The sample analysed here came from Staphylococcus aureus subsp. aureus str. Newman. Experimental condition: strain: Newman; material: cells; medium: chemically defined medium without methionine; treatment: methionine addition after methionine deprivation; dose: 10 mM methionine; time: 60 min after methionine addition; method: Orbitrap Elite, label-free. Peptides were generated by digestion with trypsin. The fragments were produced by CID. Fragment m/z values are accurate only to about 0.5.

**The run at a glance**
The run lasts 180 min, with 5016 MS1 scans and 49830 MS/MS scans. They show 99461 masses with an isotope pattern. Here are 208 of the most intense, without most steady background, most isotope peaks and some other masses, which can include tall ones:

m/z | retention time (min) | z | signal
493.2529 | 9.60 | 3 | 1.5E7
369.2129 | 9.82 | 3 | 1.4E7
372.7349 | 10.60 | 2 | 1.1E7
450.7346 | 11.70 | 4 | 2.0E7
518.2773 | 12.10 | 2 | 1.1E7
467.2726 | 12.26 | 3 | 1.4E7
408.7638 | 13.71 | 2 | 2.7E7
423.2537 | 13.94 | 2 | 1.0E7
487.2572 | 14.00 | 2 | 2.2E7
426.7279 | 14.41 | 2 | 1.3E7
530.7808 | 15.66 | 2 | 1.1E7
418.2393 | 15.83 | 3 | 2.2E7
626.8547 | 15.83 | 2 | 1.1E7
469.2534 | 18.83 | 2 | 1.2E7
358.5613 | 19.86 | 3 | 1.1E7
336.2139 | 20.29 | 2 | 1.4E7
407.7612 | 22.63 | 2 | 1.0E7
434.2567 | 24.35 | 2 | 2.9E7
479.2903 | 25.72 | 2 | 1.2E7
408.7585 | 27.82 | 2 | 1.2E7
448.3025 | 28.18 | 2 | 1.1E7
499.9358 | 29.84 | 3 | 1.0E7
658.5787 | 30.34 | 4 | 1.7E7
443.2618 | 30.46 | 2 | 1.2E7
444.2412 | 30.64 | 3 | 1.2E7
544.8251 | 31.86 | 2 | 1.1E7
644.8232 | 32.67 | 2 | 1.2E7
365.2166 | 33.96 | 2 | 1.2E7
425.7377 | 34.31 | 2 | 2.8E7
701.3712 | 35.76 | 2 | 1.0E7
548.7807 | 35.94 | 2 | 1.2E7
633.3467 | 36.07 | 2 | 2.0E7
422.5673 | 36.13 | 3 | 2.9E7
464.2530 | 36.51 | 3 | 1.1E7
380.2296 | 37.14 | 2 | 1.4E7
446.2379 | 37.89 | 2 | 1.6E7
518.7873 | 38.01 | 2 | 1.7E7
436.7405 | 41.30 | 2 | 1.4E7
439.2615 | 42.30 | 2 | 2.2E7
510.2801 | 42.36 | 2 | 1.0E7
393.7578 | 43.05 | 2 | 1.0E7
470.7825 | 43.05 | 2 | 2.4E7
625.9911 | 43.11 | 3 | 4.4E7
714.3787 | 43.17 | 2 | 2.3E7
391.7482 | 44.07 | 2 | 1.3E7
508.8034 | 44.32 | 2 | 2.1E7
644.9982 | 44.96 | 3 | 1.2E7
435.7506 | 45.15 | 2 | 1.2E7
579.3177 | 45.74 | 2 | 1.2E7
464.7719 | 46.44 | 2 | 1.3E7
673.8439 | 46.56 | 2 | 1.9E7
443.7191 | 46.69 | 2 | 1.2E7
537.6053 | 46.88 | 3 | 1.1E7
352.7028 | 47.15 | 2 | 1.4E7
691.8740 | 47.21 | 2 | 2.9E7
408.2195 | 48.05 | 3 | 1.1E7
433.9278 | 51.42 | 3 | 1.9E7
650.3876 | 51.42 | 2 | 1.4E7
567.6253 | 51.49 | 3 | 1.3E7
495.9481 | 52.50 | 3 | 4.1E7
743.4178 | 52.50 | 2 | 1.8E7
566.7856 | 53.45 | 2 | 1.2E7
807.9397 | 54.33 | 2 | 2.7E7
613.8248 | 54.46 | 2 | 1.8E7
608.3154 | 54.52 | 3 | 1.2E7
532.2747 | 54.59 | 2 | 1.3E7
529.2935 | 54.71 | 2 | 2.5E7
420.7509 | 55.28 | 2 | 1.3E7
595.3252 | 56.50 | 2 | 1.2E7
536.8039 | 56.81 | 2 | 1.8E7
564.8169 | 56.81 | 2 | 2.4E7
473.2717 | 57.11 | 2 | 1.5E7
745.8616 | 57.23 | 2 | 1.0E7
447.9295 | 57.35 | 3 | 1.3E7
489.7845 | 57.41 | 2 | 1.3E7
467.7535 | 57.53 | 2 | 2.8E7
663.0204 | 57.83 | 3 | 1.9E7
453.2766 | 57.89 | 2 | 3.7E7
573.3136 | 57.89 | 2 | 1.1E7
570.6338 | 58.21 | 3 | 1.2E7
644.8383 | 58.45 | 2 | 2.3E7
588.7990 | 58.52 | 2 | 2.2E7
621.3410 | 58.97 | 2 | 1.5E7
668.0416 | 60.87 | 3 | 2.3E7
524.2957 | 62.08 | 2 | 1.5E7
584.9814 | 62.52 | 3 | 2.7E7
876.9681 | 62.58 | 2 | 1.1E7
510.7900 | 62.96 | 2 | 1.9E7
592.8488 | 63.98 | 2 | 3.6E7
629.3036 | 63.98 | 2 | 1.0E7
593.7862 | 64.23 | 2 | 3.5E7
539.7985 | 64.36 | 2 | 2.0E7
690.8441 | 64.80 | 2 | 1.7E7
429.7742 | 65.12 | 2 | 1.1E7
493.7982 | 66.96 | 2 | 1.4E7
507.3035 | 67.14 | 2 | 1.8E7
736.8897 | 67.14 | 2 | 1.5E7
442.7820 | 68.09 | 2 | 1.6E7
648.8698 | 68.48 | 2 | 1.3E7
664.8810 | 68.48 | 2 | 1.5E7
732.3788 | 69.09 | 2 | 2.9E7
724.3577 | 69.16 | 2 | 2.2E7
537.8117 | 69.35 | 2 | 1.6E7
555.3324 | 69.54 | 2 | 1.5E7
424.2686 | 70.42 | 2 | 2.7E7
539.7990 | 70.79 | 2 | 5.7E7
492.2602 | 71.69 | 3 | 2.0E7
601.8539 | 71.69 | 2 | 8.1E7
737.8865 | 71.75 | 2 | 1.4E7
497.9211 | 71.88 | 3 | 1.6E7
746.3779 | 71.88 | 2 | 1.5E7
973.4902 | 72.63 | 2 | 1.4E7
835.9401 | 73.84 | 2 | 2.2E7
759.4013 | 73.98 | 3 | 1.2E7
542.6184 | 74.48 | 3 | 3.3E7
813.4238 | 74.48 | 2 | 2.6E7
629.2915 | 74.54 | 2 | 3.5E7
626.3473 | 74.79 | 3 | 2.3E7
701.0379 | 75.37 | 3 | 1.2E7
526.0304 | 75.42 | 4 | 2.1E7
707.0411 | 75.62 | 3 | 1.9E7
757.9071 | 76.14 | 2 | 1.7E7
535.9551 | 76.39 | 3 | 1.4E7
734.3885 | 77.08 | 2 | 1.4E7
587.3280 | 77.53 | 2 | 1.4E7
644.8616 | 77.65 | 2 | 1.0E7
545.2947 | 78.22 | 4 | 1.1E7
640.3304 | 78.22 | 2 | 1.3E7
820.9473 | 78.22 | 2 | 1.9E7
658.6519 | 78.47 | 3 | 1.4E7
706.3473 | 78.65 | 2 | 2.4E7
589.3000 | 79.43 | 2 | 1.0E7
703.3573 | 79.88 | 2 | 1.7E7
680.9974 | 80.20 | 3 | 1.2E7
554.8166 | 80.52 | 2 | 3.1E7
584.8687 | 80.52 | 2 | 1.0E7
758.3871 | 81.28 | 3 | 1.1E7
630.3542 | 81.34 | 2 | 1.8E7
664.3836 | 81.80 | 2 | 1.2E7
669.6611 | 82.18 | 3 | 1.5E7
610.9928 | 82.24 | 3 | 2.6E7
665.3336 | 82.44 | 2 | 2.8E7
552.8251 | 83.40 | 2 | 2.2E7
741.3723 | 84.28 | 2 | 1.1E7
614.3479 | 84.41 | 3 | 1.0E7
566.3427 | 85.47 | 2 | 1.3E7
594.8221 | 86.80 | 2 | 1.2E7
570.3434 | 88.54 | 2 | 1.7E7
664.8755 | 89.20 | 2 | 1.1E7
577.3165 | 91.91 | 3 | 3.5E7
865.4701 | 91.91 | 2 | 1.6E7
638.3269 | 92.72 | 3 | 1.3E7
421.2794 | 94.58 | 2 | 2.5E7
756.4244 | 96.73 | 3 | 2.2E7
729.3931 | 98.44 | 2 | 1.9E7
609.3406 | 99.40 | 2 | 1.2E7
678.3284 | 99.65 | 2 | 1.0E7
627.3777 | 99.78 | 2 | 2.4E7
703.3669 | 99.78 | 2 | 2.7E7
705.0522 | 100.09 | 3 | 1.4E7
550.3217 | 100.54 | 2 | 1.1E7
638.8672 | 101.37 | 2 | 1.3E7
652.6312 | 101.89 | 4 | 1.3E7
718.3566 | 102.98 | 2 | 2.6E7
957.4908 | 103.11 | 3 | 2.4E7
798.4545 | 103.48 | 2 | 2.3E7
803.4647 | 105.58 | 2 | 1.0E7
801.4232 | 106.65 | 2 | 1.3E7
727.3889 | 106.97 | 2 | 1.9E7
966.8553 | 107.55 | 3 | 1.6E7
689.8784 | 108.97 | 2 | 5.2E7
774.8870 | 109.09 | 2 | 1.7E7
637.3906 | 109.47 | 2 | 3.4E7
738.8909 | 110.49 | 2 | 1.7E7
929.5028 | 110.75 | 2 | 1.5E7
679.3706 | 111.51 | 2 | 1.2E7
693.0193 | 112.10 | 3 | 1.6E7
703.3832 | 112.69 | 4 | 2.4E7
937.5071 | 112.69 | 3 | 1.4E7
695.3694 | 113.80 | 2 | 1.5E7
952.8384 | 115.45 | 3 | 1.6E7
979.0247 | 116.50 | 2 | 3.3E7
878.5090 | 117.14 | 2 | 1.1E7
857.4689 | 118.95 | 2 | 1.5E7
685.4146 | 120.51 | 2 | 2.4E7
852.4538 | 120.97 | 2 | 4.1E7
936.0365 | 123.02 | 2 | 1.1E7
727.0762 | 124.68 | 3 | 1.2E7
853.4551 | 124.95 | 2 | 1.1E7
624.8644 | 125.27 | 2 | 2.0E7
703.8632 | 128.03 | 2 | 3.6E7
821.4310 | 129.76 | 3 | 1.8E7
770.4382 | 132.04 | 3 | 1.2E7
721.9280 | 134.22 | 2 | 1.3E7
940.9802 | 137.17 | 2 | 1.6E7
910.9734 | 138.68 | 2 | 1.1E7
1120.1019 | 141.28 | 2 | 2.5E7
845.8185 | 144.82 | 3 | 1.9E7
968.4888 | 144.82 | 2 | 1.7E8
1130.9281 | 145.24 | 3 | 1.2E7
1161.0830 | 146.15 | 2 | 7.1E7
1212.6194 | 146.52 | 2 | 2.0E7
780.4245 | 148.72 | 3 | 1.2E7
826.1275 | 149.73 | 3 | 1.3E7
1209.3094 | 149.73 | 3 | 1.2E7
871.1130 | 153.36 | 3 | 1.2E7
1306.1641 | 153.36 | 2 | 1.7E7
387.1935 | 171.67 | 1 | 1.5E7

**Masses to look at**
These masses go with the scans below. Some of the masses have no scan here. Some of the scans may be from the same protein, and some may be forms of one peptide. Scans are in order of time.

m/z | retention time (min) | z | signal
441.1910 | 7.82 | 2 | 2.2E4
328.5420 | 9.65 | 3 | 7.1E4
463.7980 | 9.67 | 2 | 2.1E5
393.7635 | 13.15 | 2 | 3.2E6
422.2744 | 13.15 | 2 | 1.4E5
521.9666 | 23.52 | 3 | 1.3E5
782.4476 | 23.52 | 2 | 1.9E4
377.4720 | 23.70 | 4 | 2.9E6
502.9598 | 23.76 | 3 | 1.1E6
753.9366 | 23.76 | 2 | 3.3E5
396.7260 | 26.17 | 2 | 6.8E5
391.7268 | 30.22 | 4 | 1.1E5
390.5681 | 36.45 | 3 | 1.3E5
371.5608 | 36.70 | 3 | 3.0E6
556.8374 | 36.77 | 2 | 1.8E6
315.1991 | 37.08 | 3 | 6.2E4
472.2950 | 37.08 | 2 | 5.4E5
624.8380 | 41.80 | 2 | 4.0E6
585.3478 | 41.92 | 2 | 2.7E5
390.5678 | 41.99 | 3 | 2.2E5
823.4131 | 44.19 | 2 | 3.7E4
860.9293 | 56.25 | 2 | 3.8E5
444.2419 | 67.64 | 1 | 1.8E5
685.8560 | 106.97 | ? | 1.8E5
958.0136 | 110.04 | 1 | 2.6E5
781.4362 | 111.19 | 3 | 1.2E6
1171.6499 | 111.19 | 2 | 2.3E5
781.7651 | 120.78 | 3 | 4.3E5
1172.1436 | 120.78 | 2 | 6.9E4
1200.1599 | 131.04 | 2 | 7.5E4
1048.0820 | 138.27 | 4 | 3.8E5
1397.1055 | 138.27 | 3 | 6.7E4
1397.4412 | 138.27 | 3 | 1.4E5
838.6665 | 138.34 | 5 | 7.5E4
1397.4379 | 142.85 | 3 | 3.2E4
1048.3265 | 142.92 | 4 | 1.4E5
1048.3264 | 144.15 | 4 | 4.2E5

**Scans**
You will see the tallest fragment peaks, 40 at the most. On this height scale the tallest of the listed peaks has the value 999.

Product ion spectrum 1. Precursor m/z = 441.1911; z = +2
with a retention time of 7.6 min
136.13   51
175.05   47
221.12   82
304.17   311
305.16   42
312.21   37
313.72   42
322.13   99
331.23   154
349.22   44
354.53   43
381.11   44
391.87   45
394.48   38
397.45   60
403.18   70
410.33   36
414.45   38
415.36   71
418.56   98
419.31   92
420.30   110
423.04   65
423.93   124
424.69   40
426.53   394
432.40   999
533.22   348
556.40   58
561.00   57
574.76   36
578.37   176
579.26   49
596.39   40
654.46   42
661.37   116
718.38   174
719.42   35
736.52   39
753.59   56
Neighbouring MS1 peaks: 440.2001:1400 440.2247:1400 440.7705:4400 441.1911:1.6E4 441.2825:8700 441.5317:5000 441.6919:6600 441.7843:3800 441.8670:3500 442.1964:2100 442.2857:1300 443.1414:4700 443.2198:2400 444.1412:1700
Shortlist: {"YGQNDER": "confident, 99%"}
From: Small ribosomal subunit protein uS8 (rpsH, A6QJ78)
Explained peaks: 175.05 -> y1+, 221.12 -> b2+, 304.17 -> y2+, 322.13 -> y5-H2O++, 331.23 -> b3-H2O+, 349.22 -> b3+, 419.31 -> y3+, 432.40 -> precursor-H2O++, 533.22 -> y4+, 578.37 -> b5+, 579.26 -> b5+ isotope, 661.37 -> y5+, 718.38 -> y6+, 719.42 -> y6+ isotope

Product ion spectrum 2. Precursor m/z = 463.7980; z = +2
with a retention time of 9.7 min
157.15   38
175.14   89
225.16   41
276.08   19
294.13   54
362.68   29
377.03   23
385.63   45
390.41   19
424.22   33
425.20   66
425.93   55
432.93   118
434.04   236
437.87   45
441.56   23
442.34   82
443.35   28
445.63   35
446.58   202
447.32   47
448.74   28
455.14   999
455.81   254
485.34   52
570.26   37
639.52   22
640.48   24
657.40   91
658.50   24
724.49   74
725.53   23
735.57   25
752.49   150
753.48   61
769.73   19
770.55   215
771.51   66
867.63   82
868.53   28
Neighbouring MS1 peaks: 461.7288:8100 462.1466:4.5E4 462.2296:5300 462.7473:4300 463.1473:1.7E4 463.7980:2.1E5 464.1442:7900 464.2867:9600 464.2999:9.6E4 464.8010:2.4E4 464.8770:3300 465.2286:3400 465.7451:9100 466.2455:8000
Shortlist: {"RISKPGLR": "confident, 99%"}
From: Small ribosomal subunit protein uS8 (rpsH, A6QJ78)
Explained peaks: 157.15 -> y1-H2O+, 175.14 -> y1+, 425.20 -> y4-NH3+, 442.34 -> y4+, 443.35 -> y4+ isotope, 455.14 -> precursor-H2O++, 485.34 -> b4+, 640.48 -> y6-NH3+, 657.40 -> y6+, 658.50 -> y6+ isotope, 724.49 -> a7+, 735.57 -> b7-NH3+, 752.49 -> b7+, 770.55 -> y7+, 771.51 -> y7+ isotope

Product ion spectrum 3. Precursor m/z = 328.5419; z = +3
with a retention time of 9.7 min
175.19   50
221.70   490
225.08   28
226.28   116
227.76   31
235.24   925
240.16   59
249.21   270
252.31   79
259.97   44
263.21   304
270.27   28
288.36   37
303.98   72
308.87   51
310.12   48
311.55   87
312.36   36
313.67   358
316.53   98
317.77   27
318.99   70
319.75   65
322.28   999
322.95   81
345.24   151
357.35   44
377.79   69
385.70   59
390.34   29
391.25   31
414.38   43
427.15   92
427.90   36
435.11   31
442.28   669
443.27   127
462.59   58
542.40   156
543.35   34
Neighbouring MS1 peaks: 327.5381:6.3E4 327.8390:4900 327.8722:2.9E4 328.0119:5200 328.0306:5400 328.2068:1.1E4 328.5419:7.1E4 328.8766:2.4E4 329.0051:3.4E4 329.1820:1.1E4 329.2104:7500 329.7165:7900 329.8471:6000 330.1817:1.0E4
Against scan 2, the neutral mass is about 57.02 Da heavier. Recurring here: that scan's y1+ and y4+. Shifted by that mass: that scan's b4+ to 542.40.
Shortlist: {"(+57.02)-RISKPGLR": "possible, 60%", "RISK(+57.02)PGLR": "unlikely, 10%", "anything else": "unlikely, 30%"}
Same sequence; the site is what is uncertain.
From: Small ribosomal subunit protein uS8 (rpsH, A6QJ78), if the peptide is right
Explained peaks (top candidate): 175.19 -> y1+, 221.70 -> y4++, 288.36 -> y2+, 322.95 -> precursor-H2O+++, 345.24 -> y3+, 414.38 -> b3+, 442.28 -> y4+, 443.27 -> y4+ isotope, 542.40 -> b4+, 543.35 -> b4+ isotope

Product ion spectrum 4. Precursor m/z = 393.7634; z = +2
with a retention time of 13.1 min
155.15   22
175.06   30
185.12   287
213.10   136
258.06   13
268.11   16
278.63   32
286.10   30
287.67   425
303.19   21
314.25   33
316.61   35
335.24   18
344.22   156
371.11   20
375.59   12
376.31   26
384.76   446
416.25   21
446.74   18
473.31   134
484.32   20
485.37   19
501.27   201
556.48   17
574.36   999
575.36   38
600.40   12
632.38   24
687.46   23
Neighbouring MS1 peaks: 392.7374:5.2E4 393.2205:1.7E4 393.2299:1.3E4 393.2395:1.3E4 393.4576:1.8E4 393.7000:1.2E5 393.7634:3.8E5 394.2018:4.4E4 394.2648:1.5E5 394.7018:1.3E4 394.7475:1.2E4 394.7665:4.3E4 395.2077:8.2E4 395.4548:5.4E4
Shortlist: {"VITGLKR": "confident, 99%"}
From: Small ribosomal subunit protein uS8 (rpsH, A6QJ78)
Explained peaks: 175.06 -> y1+, 185.12 -> a2+, 213.10 -> b2+, 278.63 -> y5-H2O++, 287.67 -> y5++, 303.19 -> y2+, 314.25 -> b3+, 344.22 -> y6++, 371.11 -> b4+, 384.76 -> precursor-H2O++, 416.25 -> y3+, 473.31 -> y4+, 484.32 -> b5+, 574.36 -> y5+, 575.36 -> y5+ isotope, 687.46 -> y6+

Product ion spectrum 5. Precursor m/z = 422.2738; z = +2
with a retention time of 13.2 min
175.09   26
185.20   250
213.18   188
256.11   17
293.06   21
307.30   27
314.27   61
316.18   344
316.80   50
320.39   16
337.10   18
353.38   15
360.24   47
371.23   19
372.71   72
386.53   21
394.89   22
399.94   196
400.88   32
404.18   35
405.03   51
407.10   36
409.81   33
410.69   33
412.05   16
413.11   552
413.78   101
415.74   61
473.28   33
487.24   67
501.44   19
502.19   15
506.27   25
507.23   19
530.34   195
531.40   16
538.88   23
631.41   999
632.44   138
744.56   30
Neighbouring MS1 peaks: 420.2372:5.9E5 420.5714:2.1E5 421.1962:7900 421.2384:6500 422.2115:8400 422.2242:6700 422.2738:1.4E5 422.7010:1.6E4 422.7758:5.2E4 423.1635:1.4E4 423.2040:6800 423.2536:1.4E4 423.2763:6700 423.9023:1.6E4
Relative to scan 4, this peptide measures about 57.02 Da heavier. Shared peaks include scan 4's b2+, b3+, b4+ and y1+. Moved by the same mass, divided by the ion's charge: scan 4's y2+ to 360.24, y3+ to 473.28, y4+ to 530.34, y5+ to 631.41, y5++ to 316.18.
Shortlist: {"VITGLK(+57.02)R": "probable, 90%"}
From: Small ribosomal subunit protein uS8 (rpsH, A6QJ78)
Explained peaks: 175.09 -> y1+, 185.20 -> a2+, 213.18 -> b2+, 314.27 -> b3+, 316.18 -> y5++, 360.24 -> y2+, 371.23 -> b4+, 372.71 -> y6++, 413.11 -> precursor-H2O++, 473.28 -> y3+, 530.34 -> y4+, 531.40 -> y4+ isotope, 631.41 -> y5+, 632.44 -> y5+ isotope, 744.56 -> y6+

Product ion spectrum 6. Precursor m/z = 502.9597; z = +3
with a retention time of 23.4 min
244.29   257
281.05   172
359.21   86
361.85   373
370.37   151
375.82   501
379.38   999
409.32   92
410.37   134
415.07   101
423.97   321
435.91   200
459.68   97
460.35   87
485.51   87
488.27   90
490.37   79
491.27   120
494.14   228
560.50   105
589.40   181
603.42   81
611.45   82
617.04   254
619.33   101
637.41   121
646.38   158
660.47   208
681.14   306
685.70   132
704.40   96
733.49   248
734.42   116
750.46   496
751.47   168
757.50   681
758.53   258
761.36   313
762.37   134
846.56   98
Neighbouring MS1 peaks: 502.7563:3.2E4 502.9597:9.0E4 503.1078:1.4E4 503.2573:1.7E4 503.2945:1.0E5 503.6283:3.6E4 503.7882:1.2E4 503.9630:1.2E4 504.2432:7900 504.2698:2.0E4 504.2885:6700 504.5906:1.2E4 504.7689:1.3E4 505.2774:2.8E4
Shortlist: {"HEKLELPASNIKK": "confident, 99%"}
From: Small ribosomal subunit protein uS8 (rpsH, A6QJ78)
Explained peaks: 370.37 -> y3-H2O+ or y7-H2O++, 375.82 -> b6++, 379.38 -> y7++, 435.91 -> y8++, 459.68 -> b8++, 490.37 -> b4-H2O+, 560.50 -> b10++, 589.40 -> y5+, 617.04 -> b11++, 619.33 -> b5-H2O+, 637.41 -> b5+, 660.47 -> y6+, 681.14 -> b12++, 685.70 -> y12++, 750.46 -> b6+, 751.47 -> b6+ isotope, 757.50 -> y7+, 758.53 -> y7+ isotope

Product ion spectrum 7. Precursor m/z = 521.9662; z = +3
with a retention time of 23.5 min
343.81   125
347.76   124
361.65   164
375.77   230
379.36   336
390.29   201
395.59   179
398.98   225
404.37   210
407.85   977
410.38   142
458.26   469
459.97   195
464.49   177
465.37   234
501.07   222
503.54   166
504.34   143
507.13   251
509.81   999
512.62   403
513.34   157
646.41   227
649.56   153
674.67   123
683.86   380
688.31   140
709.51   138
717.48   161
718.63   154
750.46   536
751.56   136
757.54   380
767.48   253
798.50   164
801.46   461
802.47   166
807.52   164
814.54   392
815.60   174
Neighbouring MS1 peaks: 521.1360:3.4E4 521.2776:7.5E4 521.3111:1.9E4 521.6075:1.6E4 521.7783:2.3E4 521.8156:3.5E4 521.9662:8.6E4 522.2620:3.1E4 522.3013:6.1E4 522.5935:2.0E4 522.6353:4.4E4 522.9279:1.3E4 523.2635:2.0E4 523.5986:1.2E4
Compared with scan 6, the neutral mass is about 57.02 Da heavier. The peaks in common include scan 6's b6+, b6++ and b8++. Shifted by that mass, divided by the ion's charge: scan 6's b12++ to 709.51, y5+ to 646.41, y6+ to 717.48, y7+ to 814.54, y7++ to 407.85.
Shortlist: {"HEKLELPASNIK(+57.02)K": "likely, 65%", "anything else": "unlikely, 35%"}
From: Small ribosomal subunit protein uS8 (rpsH, A6QJ78), if the peptide is right
Explained peaks: 375.77 -> b6++, 407.85 -> y7++, 459.97 -> b8++, 464.49 -> y8++, 503.54 -> b9++, 646.41 -> y5+, 649.56 -> y11++, 709.51 -> b12++, 717.48 -> y6+, 750.46 -> b6+, 751.56 -> b6+ isotope, 814.54 -> y7+, 815.60 -> y7+ isotope

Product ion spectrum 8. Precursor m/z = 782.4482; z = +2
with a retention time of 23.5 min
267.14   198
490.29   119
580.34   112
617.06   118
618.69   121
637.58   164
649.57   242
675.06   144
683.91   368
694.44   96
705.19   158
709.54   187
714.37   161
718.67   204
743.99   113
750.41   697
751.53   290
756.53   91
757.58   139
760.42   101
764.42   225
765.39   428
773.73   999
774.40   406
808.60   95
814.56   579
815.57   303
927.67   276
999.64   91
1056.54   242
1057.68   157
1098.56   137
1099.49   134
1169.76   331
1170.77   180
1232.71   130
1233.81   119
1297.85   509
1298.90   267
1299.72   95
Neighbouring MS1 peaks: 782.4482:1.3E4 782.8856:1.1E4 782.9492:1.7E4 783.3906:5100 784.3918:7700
Compared with scan 6, the neutral mass is about 57.02 Da heavier. Shared peaks include scan 6's b5+, b6+ and b11++. Shifted by that mass, divided by the ion's charge: scan 6's b12++ to 709.54, y7+ to 814.56.
Shortlist: {"HEKLELPASNIK(+57.02)K": "probable, 85%", "anything else": "unlikely, 15%"}
From: Small ribosomal subunit protein uS8 (rpsH, A6QJ78)
Explained peaks: 267.14 -> b2+, 490.29 -> b4-H2O+, 617.06 -> b11++, 637.58 -> b5+, 649.57 -> y11++, 705.19 -> y12-H2O++, 709.54 -> b12++, 750.41 -> b6+, 751.53 -> b6+ isotope, 773.73 -> precursor-H2O++, 774.40 -> precursor-NH3++, 814.56 -> y7+, 815.57 -> y7+ isotope, 927.67 -> y8+, 1056.54 -> y9+, 1057.68 -> y9+ isotope, 1169.76 -> y10+, 1170.77 -> y10+ isotope, 1232.71 -> b11+, 1233.81 -> b11+ isotope, 1297.85 -> y11+, 1298.90 -> y11+ isotope

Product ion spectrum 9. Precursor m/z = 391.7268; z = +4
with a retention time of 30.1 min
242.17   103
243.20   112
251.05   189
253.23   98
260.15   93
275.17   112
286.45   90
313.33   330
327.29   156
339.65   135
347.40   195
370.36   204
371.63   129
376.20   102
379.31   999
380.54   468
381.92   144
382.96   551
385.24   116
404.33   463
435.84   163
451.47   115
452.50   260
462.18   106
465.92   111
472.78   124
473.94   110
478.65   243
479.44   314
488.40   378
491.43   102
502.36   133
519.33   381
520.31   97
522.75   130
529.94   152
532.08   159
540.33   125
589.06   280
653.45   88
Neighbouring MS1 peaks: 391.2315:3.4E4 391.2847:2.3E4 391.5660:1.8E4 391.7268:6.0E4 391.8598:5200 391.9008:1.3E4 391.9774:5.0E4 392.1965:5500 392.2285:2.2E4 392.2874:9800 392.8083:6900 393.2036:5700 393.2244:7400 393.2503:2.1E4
Relative to scan 6, the neutral mass is about 57.02 Da heavier. The peaks in common include that scan's y7++ and y8++. Moved by the same mass, divided by the ion's charge: that scan's b6++ to 404.33, b8++ to 488.40, b10++ to 589.06.
Shortlist: {"(+57.02)-HEKLELPASNIKK": "possible, 50%", "H(+57.02)EKLELPASNIKK": "unlikely, 10%", "HEK(+57.02)LELPASNIKK": "unlikely, 5%", "anything else": "unlikely, 35%"}
Same sequence; the site is what is uncertain.
From: Small ribosomal subunit protein uS8 (rpsH, A6QJ78), if the peptide is right
Explained peaks (top candidate): 275.17 -> y2+, 379.31 -> y7++, 404.33 -> b6++, 435.84 -> y8++, 479.44 -> b8-H2O++, 488.40 -> b8++, 502.36 -> y4+, 532.08 -> b9++, 589.06 -> b10++

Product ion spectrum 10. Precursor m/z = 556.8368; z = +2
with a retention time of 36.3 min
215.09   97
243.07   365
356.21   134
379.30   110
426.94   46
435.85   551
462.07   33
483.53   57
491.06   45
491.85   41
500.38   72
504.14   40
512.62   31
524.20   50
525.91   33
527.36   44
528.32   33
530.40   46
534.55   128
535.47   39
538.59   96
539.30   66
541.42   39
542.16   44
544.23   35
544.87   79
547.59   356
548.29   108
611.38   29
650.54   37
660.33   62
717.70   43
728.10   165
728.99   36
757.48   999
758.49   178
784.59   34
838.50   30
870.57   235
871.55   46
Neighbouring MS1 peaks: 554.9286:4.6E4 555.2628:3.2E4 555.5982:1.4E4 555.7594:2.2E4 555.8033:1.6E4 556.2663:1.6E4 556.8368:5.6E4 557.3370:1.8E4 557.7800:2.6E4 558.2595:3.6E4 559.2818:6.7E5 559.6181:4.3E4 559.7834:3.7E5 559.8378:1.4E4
Against scan 6, this peptide measures about 394.20 Da lighter. The peaks in common include that scan's y6+, y7+, y7++ and y8++. Shifted by that mass: scan 6's b5+ to 243.07 (b2+ here), b6+ to 356.21 (b3+ here).
Shortlist: {"LELPASNIKK": "confident, 99%"}
From: Small ribosomal subunit protein uS8 (rpsH, A6QJ78)
Explained peaks: 215.09 -> a2+, 243.07 -> b2+, 356.21 -> b3+, 379.30 -> y7++, 435.85 -> y8++, 500.38 -> y9++, 524.20 -> b5+, 547.59 -> precursor-H2O++, 611.38 -> b6+, 660.33 -> y6+, 757.48 -> y7+, 758.49 -> y7+ isotope, 838.50 -> b8+, 870.57 -> y8+, 871.55 -> y8+ isotope

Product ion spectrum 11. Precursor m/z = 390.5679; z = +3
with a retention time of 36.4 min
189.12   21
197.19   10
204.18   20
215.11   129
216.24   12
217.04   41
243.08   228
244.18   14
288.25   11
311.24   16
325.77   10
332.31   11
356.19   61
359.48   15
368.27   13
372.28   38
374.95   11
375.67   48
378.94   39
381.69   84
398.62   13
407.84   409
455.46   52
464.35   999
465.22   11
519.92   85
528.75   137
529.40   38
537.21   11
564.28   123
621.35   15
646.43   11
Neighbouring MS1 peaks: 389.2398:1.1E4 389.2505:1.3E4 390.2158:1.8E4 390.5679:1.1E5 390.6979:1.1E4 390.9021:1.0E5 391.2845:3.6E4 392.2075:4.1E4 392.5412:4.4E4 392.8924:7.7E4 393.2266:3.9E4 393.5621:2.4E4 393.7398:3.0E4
Relative to scan 10, the neutral mass is about 57.02 Da heavier. The peaks in common include scan 10's b2+ and b3+. Shifted by that mass, divided by the ion's charge: that scan's y7++ to 407.84, y8++ to 464.35, y9++ to 528.75.
Shortlist: {"LELPASNIK(+57.02)K": "possible, 55%", "LELPASNIKK(+57.02)": "unlikely, 20%", "anything else": "unlikely, 25%"}
Same sequence; the site is what is uncertain.
From: Small ribosomal subunit protein uS8 (rpsH, A6QJ78), if the peptide is right
Explained peaks (top candidate): 215.11 -> a2+, 243.08 -> b2+, 356.19 -> b3+, 407.84 -> y7++, 455.46 -> y8-H2O++, 464.35 -> y8++, 519.92 -> y9-H2O++, 528.75 -> y9++

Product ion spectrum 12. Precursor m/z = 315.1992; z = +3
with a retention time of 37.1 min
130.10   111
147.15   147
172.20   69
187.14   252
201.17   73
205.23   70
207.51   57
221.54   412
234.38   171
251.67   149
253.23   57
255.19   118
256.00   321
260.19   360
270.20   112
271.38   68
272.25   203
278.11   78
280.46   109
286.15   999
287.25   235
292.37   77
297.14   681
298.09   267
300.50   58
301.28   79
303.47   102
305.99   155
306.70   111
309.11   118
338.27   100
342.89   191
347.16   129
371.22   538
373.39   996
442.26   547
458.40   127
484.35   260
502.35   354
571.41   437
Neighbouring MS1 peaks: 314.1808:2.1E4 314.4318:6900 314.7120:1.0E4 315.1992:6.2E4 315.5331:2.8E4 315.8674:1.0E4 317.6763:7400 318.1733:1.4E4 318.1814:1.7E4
Shortlist: {"KEIAEILK": "confident, 99%"}
From: Small ribosomal subunit protein uS8 (rpsH, A6QJ78)
Explained peaks: 147.15 -> y1+, 187.14 -> y3++, 221.54 -> b4++, 251.67 -> y4++, 260.19 -> y2+, 286.15 -> b5++, 342.89 -> b6++, 371.22 -> b3+, 373.39 -> y3+, 442.26 -> b4+, 484.35 -> y4-H2O+, 502.35 -> y4+, 571.41 -> b5+

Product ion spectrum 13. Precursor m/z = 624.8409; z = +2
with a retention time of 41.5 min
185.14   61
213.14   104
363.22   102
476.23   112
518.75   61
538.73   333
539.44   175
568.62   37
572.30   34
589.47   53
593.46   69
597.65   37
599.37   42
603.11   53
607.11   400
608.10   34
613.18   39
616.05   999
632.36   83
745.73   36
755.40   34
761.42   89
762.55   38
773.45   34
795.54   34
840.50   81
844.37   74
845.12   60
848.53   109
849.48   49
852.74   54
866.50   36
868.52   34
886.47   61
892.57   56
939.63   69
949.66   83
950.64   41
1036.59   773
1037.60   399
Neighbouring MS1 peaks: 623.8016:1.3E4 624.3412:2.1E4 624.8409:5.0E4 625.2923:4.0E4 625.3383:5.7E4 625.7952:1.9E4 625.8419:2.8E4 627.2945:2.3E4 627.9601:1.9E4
Shortlist: {"LVSTSEGVITDK": "confident, 99%"}
From: Small ribosomal subunit protein uS8 (rpsH, A6QJ78)
Explained peaks: 185.14 -> a2+, 213.14 -> b2+, 363.22 -> y3+, 476.23 -> y4+, 518.75 -> y10++, 599.37 -> b6-H2O+, 616.05 -> precursor-H2O++, 632.36 -> y6+, 755.40 -> b8-H2O+, 761.42 -> y7+, 762.55 -> y7+ isotope, 773.45 -> b8+, 848.53 -> y8+, 849.48 -> y8+ isotope, 868.52 -> b9-H2O+, 886.47 -> b9+, 949.66 -> y9+, 950.64 -> y9+ isotope, 1036.59 -> y10+, 1037.60 -> y10+ isotope

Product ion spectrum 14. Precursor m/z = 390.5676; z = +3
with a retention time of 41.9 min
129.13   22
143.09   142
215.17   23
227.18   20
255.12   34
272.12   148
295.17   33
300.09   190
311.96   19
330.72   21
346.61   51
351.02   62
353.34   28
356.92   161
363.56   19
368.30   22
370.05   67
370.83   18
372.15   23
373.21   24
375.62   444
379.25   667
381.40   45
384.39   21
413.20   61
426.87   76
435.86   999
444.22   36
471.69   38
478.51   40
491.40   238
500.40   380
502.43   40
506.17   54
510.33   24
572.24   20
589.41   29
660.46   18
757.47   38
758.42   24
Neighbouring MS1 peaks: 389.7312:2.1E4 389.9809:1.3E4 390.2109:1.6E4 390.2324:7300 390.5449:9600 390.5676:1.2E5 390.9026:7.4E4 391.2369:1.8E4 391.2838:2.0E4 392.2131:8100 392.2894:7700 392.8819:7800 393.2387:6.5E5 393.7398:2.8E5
Compared with scan 10, the neutral mass is about 57.02 Da heavier. Recurring here: scan 10's y6+, y7+, y7++, y8++ and y9++. Shifted by that mass: that scan's b2+ to 300.09, b3+ to 413.20.
Shortlist: {"(+57.02)-LELPASNIKK": "probable, 85%", "anything else": "unlikely, 15%"}
From: Small ribosomal subunit protein uS8 (rpsH, A6QJ78)
Explained peaks: 143.09 -> a1+, 272.12 -> a2+, 295.17 -> y5++, 300.09 -> b2+, 330.72 -> y6++, 379.25 -> y7++, 413.20 -> b3+, 435.86 -> y8++, 491.40 -> y9-H2O++, 500.40 -> y9++, 502.43 -> y4+, 510.33 -> b4+, 589.41 -> y5+, 660.46 -> y6+, 757.47 -> y7+, 758.42 -> y7+ isotope

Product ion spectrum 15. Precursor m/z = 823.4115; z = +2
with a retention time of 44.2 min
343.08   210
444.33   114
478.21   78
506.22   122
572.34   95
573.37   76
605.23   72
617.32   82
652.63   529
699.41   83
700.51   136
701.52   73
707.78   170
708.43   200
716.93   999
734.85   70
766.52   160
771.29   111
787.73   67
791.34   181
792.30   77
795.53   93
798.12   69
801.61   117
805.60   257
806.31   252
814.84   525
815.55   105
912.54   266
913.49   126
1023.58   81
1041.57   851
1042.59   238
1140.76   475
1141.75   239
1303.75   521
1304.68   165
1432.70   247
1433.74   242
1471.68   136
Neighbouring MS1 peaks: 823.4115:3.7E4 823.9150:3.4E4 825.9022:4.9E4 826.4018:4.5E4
Shortlist: {"NVEYVE(-18.01)DDKQGVLR": "possible, 45%", "NVEYVED(-18.01)DKQGVLR": "possible, 40%", "anything else": "unlikely, 15%"}
Same sequence; the site is what is uncertain.
From: Small ribosomal subunit protein uS8 (rpsH, A6QJ78)
Explained peaks (top candidate): 343.08 -> b3+, 444.33 -> y4+, 478.21 -> a4+, 506.22 -> b4+, 572.34 -> y5+, 605.23 -> b5+, 652.63 -> y11++, 699.41 -> b6-NH3+, 700.51 -> y6+, 701.52 -> y6+ isotope, 716.93 -> y12++, 766.52 -> y13++, 814.84 -> precursor-H2O++, 815.55 -> y7+, 912.54 -> y8-H2O+, 1023.58 -> y9-H2O+, 1041.57 -> y9+, 1042.59 -> y9+ isotope, 1140.76 -> y10+, 1141.75 -> y10+ isotope, 1303.75 -> y11+, 1304.68 -> y11+ isotope, 1432.70 -> y12+, 1433.74 -> y12+ isotope, 1471.68 -> b13+

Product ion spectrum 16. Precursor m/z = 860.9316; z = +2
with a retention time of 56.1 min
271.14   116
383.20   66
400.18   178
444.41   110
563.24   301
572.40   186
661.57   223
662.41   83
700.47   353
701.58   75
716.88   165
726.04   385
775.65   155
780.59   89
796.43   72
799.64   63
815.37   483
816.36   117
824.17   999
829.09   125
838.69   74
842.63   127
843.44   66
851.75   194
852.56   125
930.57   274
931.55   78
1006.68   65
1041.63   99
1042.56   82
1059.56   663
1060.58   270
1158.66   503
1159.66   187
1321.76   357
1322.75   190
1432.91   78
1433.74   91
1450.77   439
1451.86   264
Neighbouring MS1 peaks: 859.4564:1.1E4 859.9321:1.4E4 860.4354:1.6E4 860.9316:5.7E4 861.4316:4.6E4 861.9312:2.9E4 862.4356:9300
Shortlist: {"(+57.02)-NVEYVEDDKQGVLR": "probable, 85%", "anything else": "unlikely, 15%"}
From: Small ribosomal subunit protein uS8 (rpsH, A6QJ78)
Explained peaks: 271.14 -> b2+, 383.20 -> b3-NH3+, 400.18 -> b3+, 444.41 -> y4+, 563.24 -> b4+, 572.40 -> y5+, 661.57 -> y11++, 700.47 -> y6+, 701.58 -> y6+ isotope, 716.88 -> y12-H2O++, 726.04 -> y12++, 775.65 -> y13++, 815.37 -> y7+, 816.36 -> y7+ isotope, 851.75 -> precursor-H2O++, 930.57 -> y8+, 931.55 -> y8+ isotope, 1041.63 -> y9-H2O+, 1059.56 -> y9+, 1060.58 -> y9+ isotope, 1158.66 -> y10+, 1159.66 -> y10+ isotope, 1321.76 -> y11+, 1322.75 -> y11+ isotope, 1432.91 -> y12-H2O+, 1433.74 -> b12+ or y12-NH3+, 1450.77 -> y12+, 1451.86 -> y12+ isotope

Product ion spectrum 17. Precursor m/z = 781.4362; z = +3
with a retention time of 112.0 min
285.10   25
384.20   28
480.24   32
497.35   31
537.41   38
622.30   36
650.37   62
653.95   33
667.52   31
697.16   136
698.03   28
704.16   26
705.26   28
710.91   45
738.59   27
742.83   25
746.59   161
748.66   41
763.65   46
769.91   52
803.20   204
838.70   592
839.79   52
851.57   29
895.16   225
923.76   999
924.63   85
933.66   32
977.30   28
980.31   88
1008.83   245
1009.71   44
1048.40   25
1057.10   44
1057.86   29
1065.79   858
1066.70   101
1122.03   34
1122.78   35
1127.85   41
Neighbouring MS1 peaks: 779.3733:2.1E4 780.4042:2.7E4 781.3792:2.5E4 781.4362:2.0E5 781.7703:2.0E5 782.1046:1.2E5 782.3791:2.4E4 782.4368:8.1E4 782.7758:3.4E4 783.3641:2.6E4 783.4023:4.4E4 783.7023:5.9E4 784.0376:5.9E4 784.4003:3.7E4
Shortlist: {"VLNGLGIALVSTSEGVITDKEAR": "probable, 90%"}
From: Small ribosomal subunit protein uS8 (rpsH, A6QJ78)
Explained peaks: 384.20 -> b4+, 480.24 -> b5-NH3+, 497.35 -> b5+, 650.37 -> b7-NH3+, 667.52 -> b7+, 697.16 -> y13++, 738.59 -> b8+, 746.59 -> y14++, 803.20 -> y15++, 838.70 -> y16++, 851.57 -> b9+, 895.16 -> y17++, 923.76 -> y18++, 933.66 -> b10-NH3+, 980.31 -> y19++, 1008.83 -> y20++, 1065.79 -> y21++, 1122.03 -> y22++

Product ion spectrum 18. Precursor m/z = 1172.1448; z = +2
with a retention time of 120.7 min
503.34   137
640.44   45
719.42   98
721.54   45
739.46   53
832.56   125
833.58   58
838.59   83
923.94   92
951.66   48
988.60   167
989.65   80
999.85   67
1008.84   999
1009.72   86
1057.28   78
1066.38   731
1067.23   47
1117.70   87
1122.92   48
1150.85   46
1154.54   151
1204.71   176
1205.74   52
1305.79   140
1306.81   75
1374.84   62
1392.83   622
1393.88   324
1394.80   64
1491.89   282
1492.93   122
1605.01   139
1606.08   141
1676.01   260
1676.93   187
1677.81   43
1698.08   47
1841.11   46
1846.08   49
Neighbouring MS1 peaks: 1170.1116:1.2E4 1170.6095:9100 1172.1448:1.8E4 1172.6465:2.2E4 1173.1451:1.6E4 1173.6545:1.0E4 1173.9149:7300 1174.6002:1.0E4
Against scan 17, the neutral mass is about 0.99 Da heavier. Recurring here: that scan's y16++, y18++ and y20++.
Shortlist: {"VLN(+0.98)GLGIALVSTSEGVITDKEAR": "probable, 95%"}
From: Small ribosomal subunit protein uS8 (rpsH, A6QJ78)
Explained peaks: 503.34 -> y4+, 640.44 -> a7+, 719.42 -> y6+, 721.54 -> b8-H2O+, 739.46 -> b8+, 832.56 -> y7+, 833.58 -> y7+ isotope, 838.59 -> y16++, 923.94 -> y18++, 951.66 -> b10+, 988.60 -> y9+, 989.65 -> y9+ isotope, 999.85 -> y20-H2O++, 1008.84 -> y20++, 1057.28 -> y21-H2O++, 1066.38 -> y21++, 1117.70 -> y10+, 1204.71 -> y11+, 1205.74 -> y11+ isotope, 1305.79 -> y12+, 1306.81 -> y12+ isotope, 1374.84 -> y13-H2O+, 1392.83 -> y13+, 1393.88 -> y13+ isotope, 1491.89 -> y14+, 1492.93 -> y14+ isotope, 1605.01 -> y15+, 1606.08 -> y15+ isotope, 1676.01 -> y16+, 1676.93 -> y16+ isotope, 1698.08 -> a18+, 1841.11 -> b19+, 1846.08 -> y18+

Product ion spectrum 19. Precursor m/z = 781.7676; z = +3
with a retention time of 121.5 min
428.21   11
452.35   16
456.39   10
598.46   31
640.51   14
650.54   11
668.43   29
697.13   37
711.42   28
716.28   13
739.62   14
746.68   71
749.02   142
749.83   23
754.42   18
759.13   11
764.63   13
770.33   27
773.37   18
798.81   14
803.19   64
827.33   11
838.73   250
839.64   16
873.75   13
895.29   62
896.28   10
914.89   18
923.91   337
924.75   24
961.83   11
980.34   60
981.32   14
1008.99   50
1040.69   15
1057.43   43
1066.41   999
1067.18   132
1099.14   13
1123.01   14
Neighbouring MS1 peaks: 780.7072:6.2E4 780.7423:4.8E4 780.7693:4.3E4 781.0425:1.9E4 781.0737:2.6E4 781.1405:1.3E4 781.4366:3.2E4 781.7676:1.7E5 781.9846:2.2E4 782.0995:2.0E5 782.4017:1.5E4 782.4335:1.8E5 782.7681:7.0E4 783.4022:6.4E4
Shortlist: {"VLN(+0.98)GLGIALVSTSEGVITDKEAR": "possible, 40%", "anything else": "possible, 60%"}
From: Small ribosomal subunit protein uS8 (rpsH, A6QJ78), if the peptide is right
Explained peaks: 668.43 -> b7+, 697.13 -> y13++, 746.68 -> y14++, 749.02 -> y22+++, 803.19 -> y15++, 838.73 -> y16++, 895.29 -> y17++, 923.91 -> y18++, 980.34 -> y19++, 1008.99 -> y20++, 1066.41 -> y21++

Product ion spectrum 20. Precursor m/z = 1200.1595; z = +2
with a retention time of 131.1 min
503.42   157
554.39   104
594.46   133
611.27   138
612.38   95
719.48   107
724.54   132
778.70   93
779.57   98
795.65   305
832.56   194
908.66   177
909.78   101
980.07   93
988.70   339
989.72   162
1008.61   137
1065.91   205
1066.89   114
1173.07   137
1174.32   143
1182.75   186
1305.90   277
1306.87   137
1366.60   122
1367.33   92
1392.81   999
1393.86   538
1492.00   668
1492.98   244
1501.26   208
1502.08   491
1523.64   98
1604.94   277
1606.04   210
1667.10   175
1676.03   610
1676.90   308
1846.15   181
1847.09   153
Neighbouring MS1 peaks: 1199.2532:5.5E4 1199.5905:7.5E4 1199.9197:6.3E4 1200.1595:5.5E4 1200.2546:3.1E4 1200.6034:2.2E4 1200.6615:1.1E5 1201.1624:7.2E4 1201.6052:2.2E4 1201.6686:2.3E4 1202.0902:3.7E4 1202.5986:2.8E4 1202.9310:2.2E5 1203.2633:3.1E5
Compared with scan 17, this peptide measures about 57.02 Da heavier. The peaks in common include that scan's y19++, y20++ and y21++. Shifted by that mass: that scan's b5+ to 554.39, b7+ to 724.54, b8+ to 795.65, b9+ to 908.66.
Shortlist: {"(+57.02)-VLNGLGIALVSTSEGVITDKEAR": "likely, 65%", "anything else": "unlikely, 35%"}
From: Small ribosomal subunit protein uS8 (rpsH, A6QJ78), if the peptide is right
Explained peaks: 503.42 -> y4+, 554.39 -> b5+, 594.46 -> b6-NH3+, 719.48 -> y6+, 724.54 -> b7+, 778.70 -> b8-NH3+, 795.65 -> b8+, 832.56 -> y7+, 908.66 -> b9+, 909.78 -> b9+ isotope, 980.07 -> y19++, 988.70 -> y9+, 1008.61 -> y20++, 1065.91 -> y21++, 1305.90 -> y12+, 1306.87 -> y12+ isotope, 1392.81 -> y13+, 1393.86 -> y13+ isotope, 1492.00 -> y14+, 1492.98 -> y14+ isotope, 1604.94 -> y15+, 1606.04 -> y15+ isotope, 1676.03 -> y16+, 1676.90 -> y16+ isotope, 1846.15 -> y18+, 1847.09 -> y18+ isotope

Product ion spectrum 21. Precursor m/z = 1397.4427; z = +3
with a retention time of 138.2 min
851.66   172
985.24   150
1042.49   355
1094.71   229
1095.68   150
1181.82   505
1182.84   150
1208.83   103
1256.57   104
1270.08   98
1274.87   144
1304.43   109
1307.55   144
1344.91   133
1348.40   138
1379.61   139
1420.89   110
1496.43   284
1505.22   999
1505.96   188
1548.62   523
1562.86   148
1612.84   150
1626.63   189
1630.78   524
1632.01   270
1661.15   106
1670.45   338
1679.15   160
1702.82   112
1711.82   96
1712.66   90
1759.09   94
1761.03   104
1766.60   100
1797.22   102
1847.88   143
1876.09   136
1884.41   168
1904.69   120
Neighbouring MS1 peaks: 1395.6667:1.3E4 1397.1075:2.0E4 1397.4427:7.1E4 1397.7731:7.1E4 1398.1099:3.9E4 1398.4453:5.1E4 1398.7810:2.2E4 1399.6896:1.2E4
Shortlist: {"VVAILTGNGLKDPDTAISLLDN(+0.98)PIKPLPNDKDSIIDYIK": "likely, 75%", "anything else": "unlikely, 25%"}
From: Threonine synthase (thrC, A0A0H3KG89), if the peptide is right
Explained peaks: 851.66 -> y7+, 985.24 -> y17++, 1042.49 -> y28+++, 1094.71 -> y9+, 1095.68 -> y9+ isotope, 1181.82 -> b12+, 1182.84 -> b12+ isotope, 1304.43 -> y23-H2O++, 1420.89 -> y12+, 1496.43 -> y27-H2O++, 1505.22 -> y27++, 1548.62 -> b30++, 1562.86 -> y28++, 1612.84 -> b31++ or y14-H2O+, 1630.78 -> y14+, 1670.45 -> b32++, 1679.15 -> b17+, 1759.09 -> y15+, 1904.69 -> y35++

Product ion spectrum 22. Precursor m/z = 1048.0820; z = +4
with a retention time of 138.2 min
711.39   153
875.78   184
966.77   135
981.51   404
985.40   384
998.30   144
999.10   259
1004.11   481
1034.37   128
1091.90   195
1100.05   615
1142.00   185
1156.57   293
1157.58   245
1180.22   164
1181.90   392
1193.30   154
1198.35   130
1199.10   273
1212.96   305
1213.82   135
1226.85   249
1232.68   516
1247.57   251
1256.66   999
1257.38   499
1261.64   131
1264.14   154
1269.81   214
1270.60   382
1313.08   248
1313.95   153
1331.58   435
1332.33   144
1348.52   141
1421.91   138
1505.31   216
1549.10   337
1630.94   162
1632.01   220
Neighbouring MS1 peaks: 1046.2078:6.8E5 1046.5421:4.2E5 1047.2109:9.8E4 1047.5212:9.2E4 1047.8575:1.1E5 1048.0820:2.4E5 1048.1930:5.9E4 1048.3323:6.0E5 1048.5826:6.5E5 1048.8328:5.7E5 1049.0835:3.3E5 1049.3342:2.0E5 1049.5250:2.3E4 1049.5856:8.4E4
Shortlist: {"VVAILTGNGLKDPDTAISLLDNPIKPLPNDKDSIIDYIK": "probable, 90%"}
From: Threonine synthase (thrC, A0A0H3KG89)
Explained peaks: 875.78 -> y23+++, 985.40 -> y17++, 1100.05 -> y19++, 1156.57 -> y20++, 1181.90 -> b12+, 1198.35 -> y33+++, 1212.96 -> y21++, 1256.66 -> y22++ or b36+++, 1261.64 -> b13-NH3+, 1269.81 -> y35+++, 1313.08 -> y23++, 1348.52 -> y24++ or b38+++, 1505.31 -> y27++, 1630.94 -> y14+

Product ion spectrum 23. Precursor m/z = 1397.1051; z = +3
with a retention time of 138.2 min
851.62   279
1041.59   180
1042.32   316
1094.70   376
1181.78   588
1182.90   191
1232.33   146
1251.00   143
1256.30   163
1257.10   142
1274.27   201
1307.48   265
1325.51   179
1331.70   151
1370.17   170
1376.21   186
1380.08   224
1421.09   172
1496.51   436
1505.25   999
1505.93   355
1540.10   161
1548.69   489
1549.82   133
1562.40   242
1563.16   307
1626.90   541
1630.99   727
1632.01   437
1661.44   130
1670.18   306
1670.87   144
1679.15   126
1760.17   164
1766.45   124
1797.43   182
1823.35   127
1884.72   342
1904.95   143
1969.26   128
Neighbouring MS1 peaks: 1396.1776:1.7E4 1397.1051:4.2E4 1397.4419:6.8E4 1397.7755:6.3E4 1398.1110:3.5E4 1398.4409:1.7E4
Same neutral mass as scan 22, at another charge and at about the same time. The peaks in common include that scan's b12+, y14+ and y27++.
Shortlist: {"VVAILTGNGLKDPDTAISLLDNPIKPLPNDKDSIIDYIK": "probable, 90%"}
From: Threonine synthase (thrC, A0A0H3KG89)
Explained peaks: 851.62 -> y7+, 1042.32 -> y28+++ or y18++, 1094.70 -> y9+, 1181.78 -> b12+, 1182.90 -> b12+ isotope, 1232.33 -> y34+++, 1256.30 -> y22++, 1307.48 -> y36+++, 1505.25 -> y27++, 1548.69 -> b30++, 1562.40 -> y28++, 1630.99 -> y14+, 1632.01 -> y14+ isotope, 1670.18 -> b32++, 1679.15 -> b17+, 1797.43 -> y33++, 1969.26 -> y17+

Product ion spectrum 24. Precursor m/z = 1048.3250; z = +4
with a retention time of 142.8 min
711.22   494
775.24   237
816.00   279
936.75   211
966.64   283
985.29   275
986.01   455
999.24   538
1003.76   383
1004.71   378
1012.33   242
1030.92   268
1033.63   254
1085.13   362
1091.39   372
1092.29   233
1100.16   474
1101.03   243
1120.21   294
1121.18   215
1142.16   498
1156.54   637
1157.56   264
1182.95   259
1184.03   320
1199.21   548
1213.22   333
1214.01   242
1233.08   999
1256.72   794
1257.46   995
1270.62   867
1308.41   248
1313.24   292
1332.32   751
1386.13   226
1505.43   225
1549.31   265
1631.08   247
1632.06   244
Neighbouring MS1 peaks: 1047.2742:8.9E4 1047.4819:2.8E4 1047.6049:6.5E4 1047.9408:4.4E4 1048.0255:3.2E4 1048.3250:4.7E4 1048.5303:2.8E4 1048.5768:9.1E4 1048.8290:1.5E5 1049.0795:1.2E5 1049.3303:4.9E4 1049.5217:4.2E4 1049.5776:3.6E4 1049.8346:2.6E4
Compared with scan 22, the neutral mass is about 0.97 Da heavier. Shared peaks include that scan's y14+, y17++, y19++, y20++, y21++, y23++ and y27++.
Shortlist: {"VVAILTGNGLKDPDTAISLLDN(+0.98)PIKPLPNDKDSIIDYIK": "possible, 55%", "VVAILTGNGLKDPDTAISLLDNPIKPLPN(+0.98)DKDSIIDYIK": "unlikely, 25%", "anything else": "unlikely, 20%"}
Same sequence; the site is what is uncertain.
From: Threonine synthase (thrC, A0A0H3KG89), if the peptide is right
Explained peaks (top candidate): 711.22 -> y12++, 816.00 -> y14++, 936.75 -> y16++, 966.64 -> y8+, 985.29 -> y17++, 1085.13 -> y29+++, 1100.16 -> y19++, 1156.54 -> y20++, 1213.22 -> y21++, 1256.72 -> y22++, 1313.24 -> y23++, 1386.13 -> b27++, 1505.43 -> y27++, 1549.31 -> b30++, 1631.08 -> y14+, 1632.06 -> y14+ isotope

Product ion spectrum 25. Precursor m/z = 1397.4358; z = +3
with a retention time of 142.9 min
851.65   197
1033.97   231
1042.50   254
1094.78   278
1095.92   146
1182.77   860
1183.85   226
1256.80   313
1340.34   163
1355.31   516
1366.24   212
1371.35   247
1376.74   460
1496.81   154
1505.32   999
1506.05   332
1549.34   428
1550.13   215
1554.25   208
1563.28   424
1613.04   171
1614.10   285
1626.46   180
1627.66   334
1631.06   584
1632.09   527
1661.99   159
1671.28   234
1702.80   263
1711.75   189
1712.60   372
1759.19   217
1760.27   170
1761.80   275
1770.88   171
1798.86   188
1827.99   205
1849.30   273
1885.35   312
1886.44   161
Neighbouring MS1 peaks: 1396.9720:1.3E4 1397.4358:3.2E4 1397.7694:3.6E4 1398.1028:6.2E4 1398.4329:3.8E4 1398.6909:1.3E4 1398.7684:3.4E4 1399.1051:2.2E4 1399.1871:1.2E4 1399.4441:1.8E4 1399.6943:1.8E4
Shortlist: {"VVAILTGNGLKDPDTAISLLDNPIKPLPN(+0.98)DKDSIIDYIK": "possible, 40%", "VVAILTGNGLKDPDTAISLLDN(+0.98)PIKPLPNDKDSIIDYIK": "unlikely, 30%", "VVAILTGN(+0.98)GLKDPDTAISLLDNPIKPLPNDKDSIIDYIK": "unlikely, 5%", "anything else": "unlikely, 25%"}
Same sequence; the site is what is uncertain.
From: Threonine synthase (thrC, A0A0H3KG89), if the peptide is right
Explained peaks (top candidate): 851.65 -> y7+, 1042.50 -> y28+++ or y18++, 1094.78 -> y9+, 1095.92 -> y9+ isotope, 1256.80 -> y22++, 1505.32 -> y27++, 1549.34 -> b30++, 1563.28 -> y28++, 1613.04 -> b31++, 1711.75 -> y31++, 1761.80 -> b34-H2O++ or b34-NH3++, 1770.88 -> b34++

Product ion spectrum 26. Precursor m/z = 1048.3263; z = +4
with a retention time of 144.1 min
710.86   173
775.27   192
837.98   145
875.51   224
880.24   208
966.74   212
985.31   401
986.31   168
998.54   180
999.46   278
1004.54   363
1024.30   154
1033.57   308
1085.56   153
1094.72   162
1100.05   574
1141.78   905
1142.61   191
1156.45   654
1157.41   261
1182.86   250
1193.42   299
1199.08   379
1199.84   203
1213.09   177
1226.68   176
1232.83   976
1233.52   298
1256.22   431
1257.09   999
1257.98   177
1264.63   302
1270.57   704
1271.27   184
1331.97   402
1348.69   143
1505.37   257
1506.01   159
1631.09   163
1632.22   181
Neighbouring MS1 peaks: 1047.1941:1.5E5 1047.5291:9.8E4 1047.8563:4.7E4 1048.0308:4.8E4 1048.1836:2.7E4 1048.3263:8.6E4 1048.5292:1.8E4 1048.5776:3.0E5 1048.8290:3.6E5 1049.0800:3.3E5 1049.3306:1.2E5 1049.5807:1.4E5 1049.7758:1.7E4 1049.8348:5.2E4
Shortlist: {"VVAILTGNGLKDPDTAISLLDN(+0.98)PIKPLPNDKDSIIDYIK": "unlikely, 35%", "VVAILTGN(+0.98)GLKDPDTAISLLDNPIKPLPNDKDSIIDYIK": "unlikely, 10%", "VVAILTGNGLKDPDTAISLLDNPIKPLPN(+0.98)DKDSIIDYIK": "unlikely, 5%", "anything else": "possible, 50%"}
Same sequence; the site is what is uncertain.
From: Threonine synthase (thrC, A0A0H3KG89), if the peptide is right
Explained peaks (top candidate): 710.86 -> y12++, 880.24 -> y15++, 966.74 -> y8+, 985.31 -> y17++, 1094.72 -> y9+, 1100.05 -> y19++, 1141.78 -> y31+++, 1156.45 -> y20++, 1199.08 -> y33+++, 1213.09 -> y21++, 1257.09 -> y22++ or b36+++, 1348.69 -> y24++, 1505.37 -> y27++, 1631.09 -> y14+, 1632.22 -> y14+ isotope

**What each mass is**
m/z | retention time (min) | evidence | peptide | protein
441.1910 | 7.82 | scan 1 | YGQNDER | rpsH
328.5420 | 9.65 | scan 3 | (+57.02)-RISKPGLR (uncertain) | rpsH, if the peptide is right
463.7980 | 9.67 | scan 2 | RISKPGLR | rpsH
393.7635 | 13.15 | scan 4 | VITGLKR | rpsH
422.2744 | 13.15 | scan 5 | VITGLK(+57.02)R | rpsH
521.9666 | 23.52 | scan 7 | HEKLELPASNIK(+57.02)K (uncertain) | rpsH, if the peptide is right
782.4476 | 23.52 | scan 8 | HEKLELPASNIK(+57.02)K | rpsH
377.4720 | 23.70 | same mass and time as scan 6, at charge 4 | HEKLELPASNIKK | rpsH
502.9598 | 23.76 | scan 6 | HEKLELPASNIKK | rpsH
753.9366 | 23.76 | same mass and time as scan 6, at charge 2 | HEKLELPASNIKK | rpsH
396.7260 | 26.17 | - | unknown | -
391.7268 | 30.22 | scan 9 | (+57.02)-HEKLELPASNIKK (uncertain) | rpsH, if the peptide is right
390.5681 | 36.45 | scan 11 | LELPASNIK(+57.02)K (uncertain) | rpsH, if the peptide is right
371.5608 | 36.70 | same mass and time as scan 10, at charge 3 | LELPASNIKK | rpsH
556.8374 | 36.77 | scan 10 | LELPASNIKK | rpsH
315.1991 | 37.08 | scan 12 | KEIAEILK | rpsH
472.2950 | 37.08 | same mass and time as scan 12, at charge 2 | KEIAEILK | rpsH
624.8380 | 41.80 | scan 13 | LVSTSEGVITDK | rpsH
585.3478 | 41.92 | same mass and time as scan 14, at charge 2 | (+57.02)-LELPASNIKK | rpsH
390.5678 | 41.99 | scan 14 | (+57.02)-LELPASNIKK | rpsH
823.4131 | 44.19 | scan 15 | NVEYVE(-18.01)DDKQGVLR (site uncertain) | rpsH
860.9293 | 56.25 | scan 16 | (+57.02)-NVEYVEDDKQGVLR | rpsH
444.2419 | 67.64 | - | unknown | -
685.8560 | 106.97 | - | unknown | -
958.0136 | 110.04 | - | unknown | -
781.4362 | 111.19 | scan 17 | VLNGLGIALVSTSEGVITDKEAR | rpsH
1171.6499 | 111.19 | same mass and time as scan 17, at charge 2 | VLNGLGIALVSTSEGVITDKEAR | rpsH
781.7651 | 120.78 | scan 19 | VLN(+0.98)GLGIALVSTSEGVITDKEAR (only a guess) | rpsH, if the peptide is right
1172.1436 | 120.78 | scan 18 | VLN(+0.98)GLGIALVSTSEGVITDKEAR | rpsH
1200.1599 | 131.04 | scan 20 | (+57.02)-VLNGLGIALVSTSEGVITDKEAR (uncertain) | rpsH, if the peptide is right
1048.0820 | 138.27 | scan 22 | VVAILTGNGLKDPDTAISLLDNPIKPLPNDKDSIIDYIK | thrC
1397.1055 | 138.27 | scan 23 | VVAILTGNGLKDPDTAISLLDNPIKPLPNDKDSIIDYIK | thrC
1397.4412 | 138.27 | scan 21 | VVAILTGNGLKDPDTAISLLDN(+0.98)PIKPLPNDKDSIIDYIK (uncertain) | thrC, if the peptide is right
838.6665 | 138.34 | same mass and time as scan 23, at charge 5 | VVAILTGNGLKDPDTAISLLDNPIKPLPNDKDSIIDYIK | thrC
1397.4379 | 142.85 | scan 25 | VVAILTGNGLKDPDTAISLLDNPIKPLPN(+0.98)DKDSIIDYIK (only a guess) | thrC, if the peptide is right
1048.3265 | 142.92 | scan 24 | VVAILTGNGLKDPDTAISLLDN(+0.98)PIKPLPNDKDSIIDYIK (uncertain) | thrC, if the peptide is right
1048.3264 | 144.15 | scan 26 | VVAILTGNGLKDPDTAISLLDN(+0.98)PIKPLPNDKDSIIDYIK (only a guess) | thrC, if the peptide is right

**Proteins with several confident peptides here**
- Scans 1, 2, 4, 5, 6, 8, 10, 12, 13, 14, 15, 16, 17 and 18: 9 peptides of Small ribosomal subunit protein uS8 (rpsH, A6QJ78). These scans cover residues 22-41, 48-61, 66-86 and 97-119 of its 132 residues. Scans 3, 7, 9, 11, 19 and 20 may belong here too.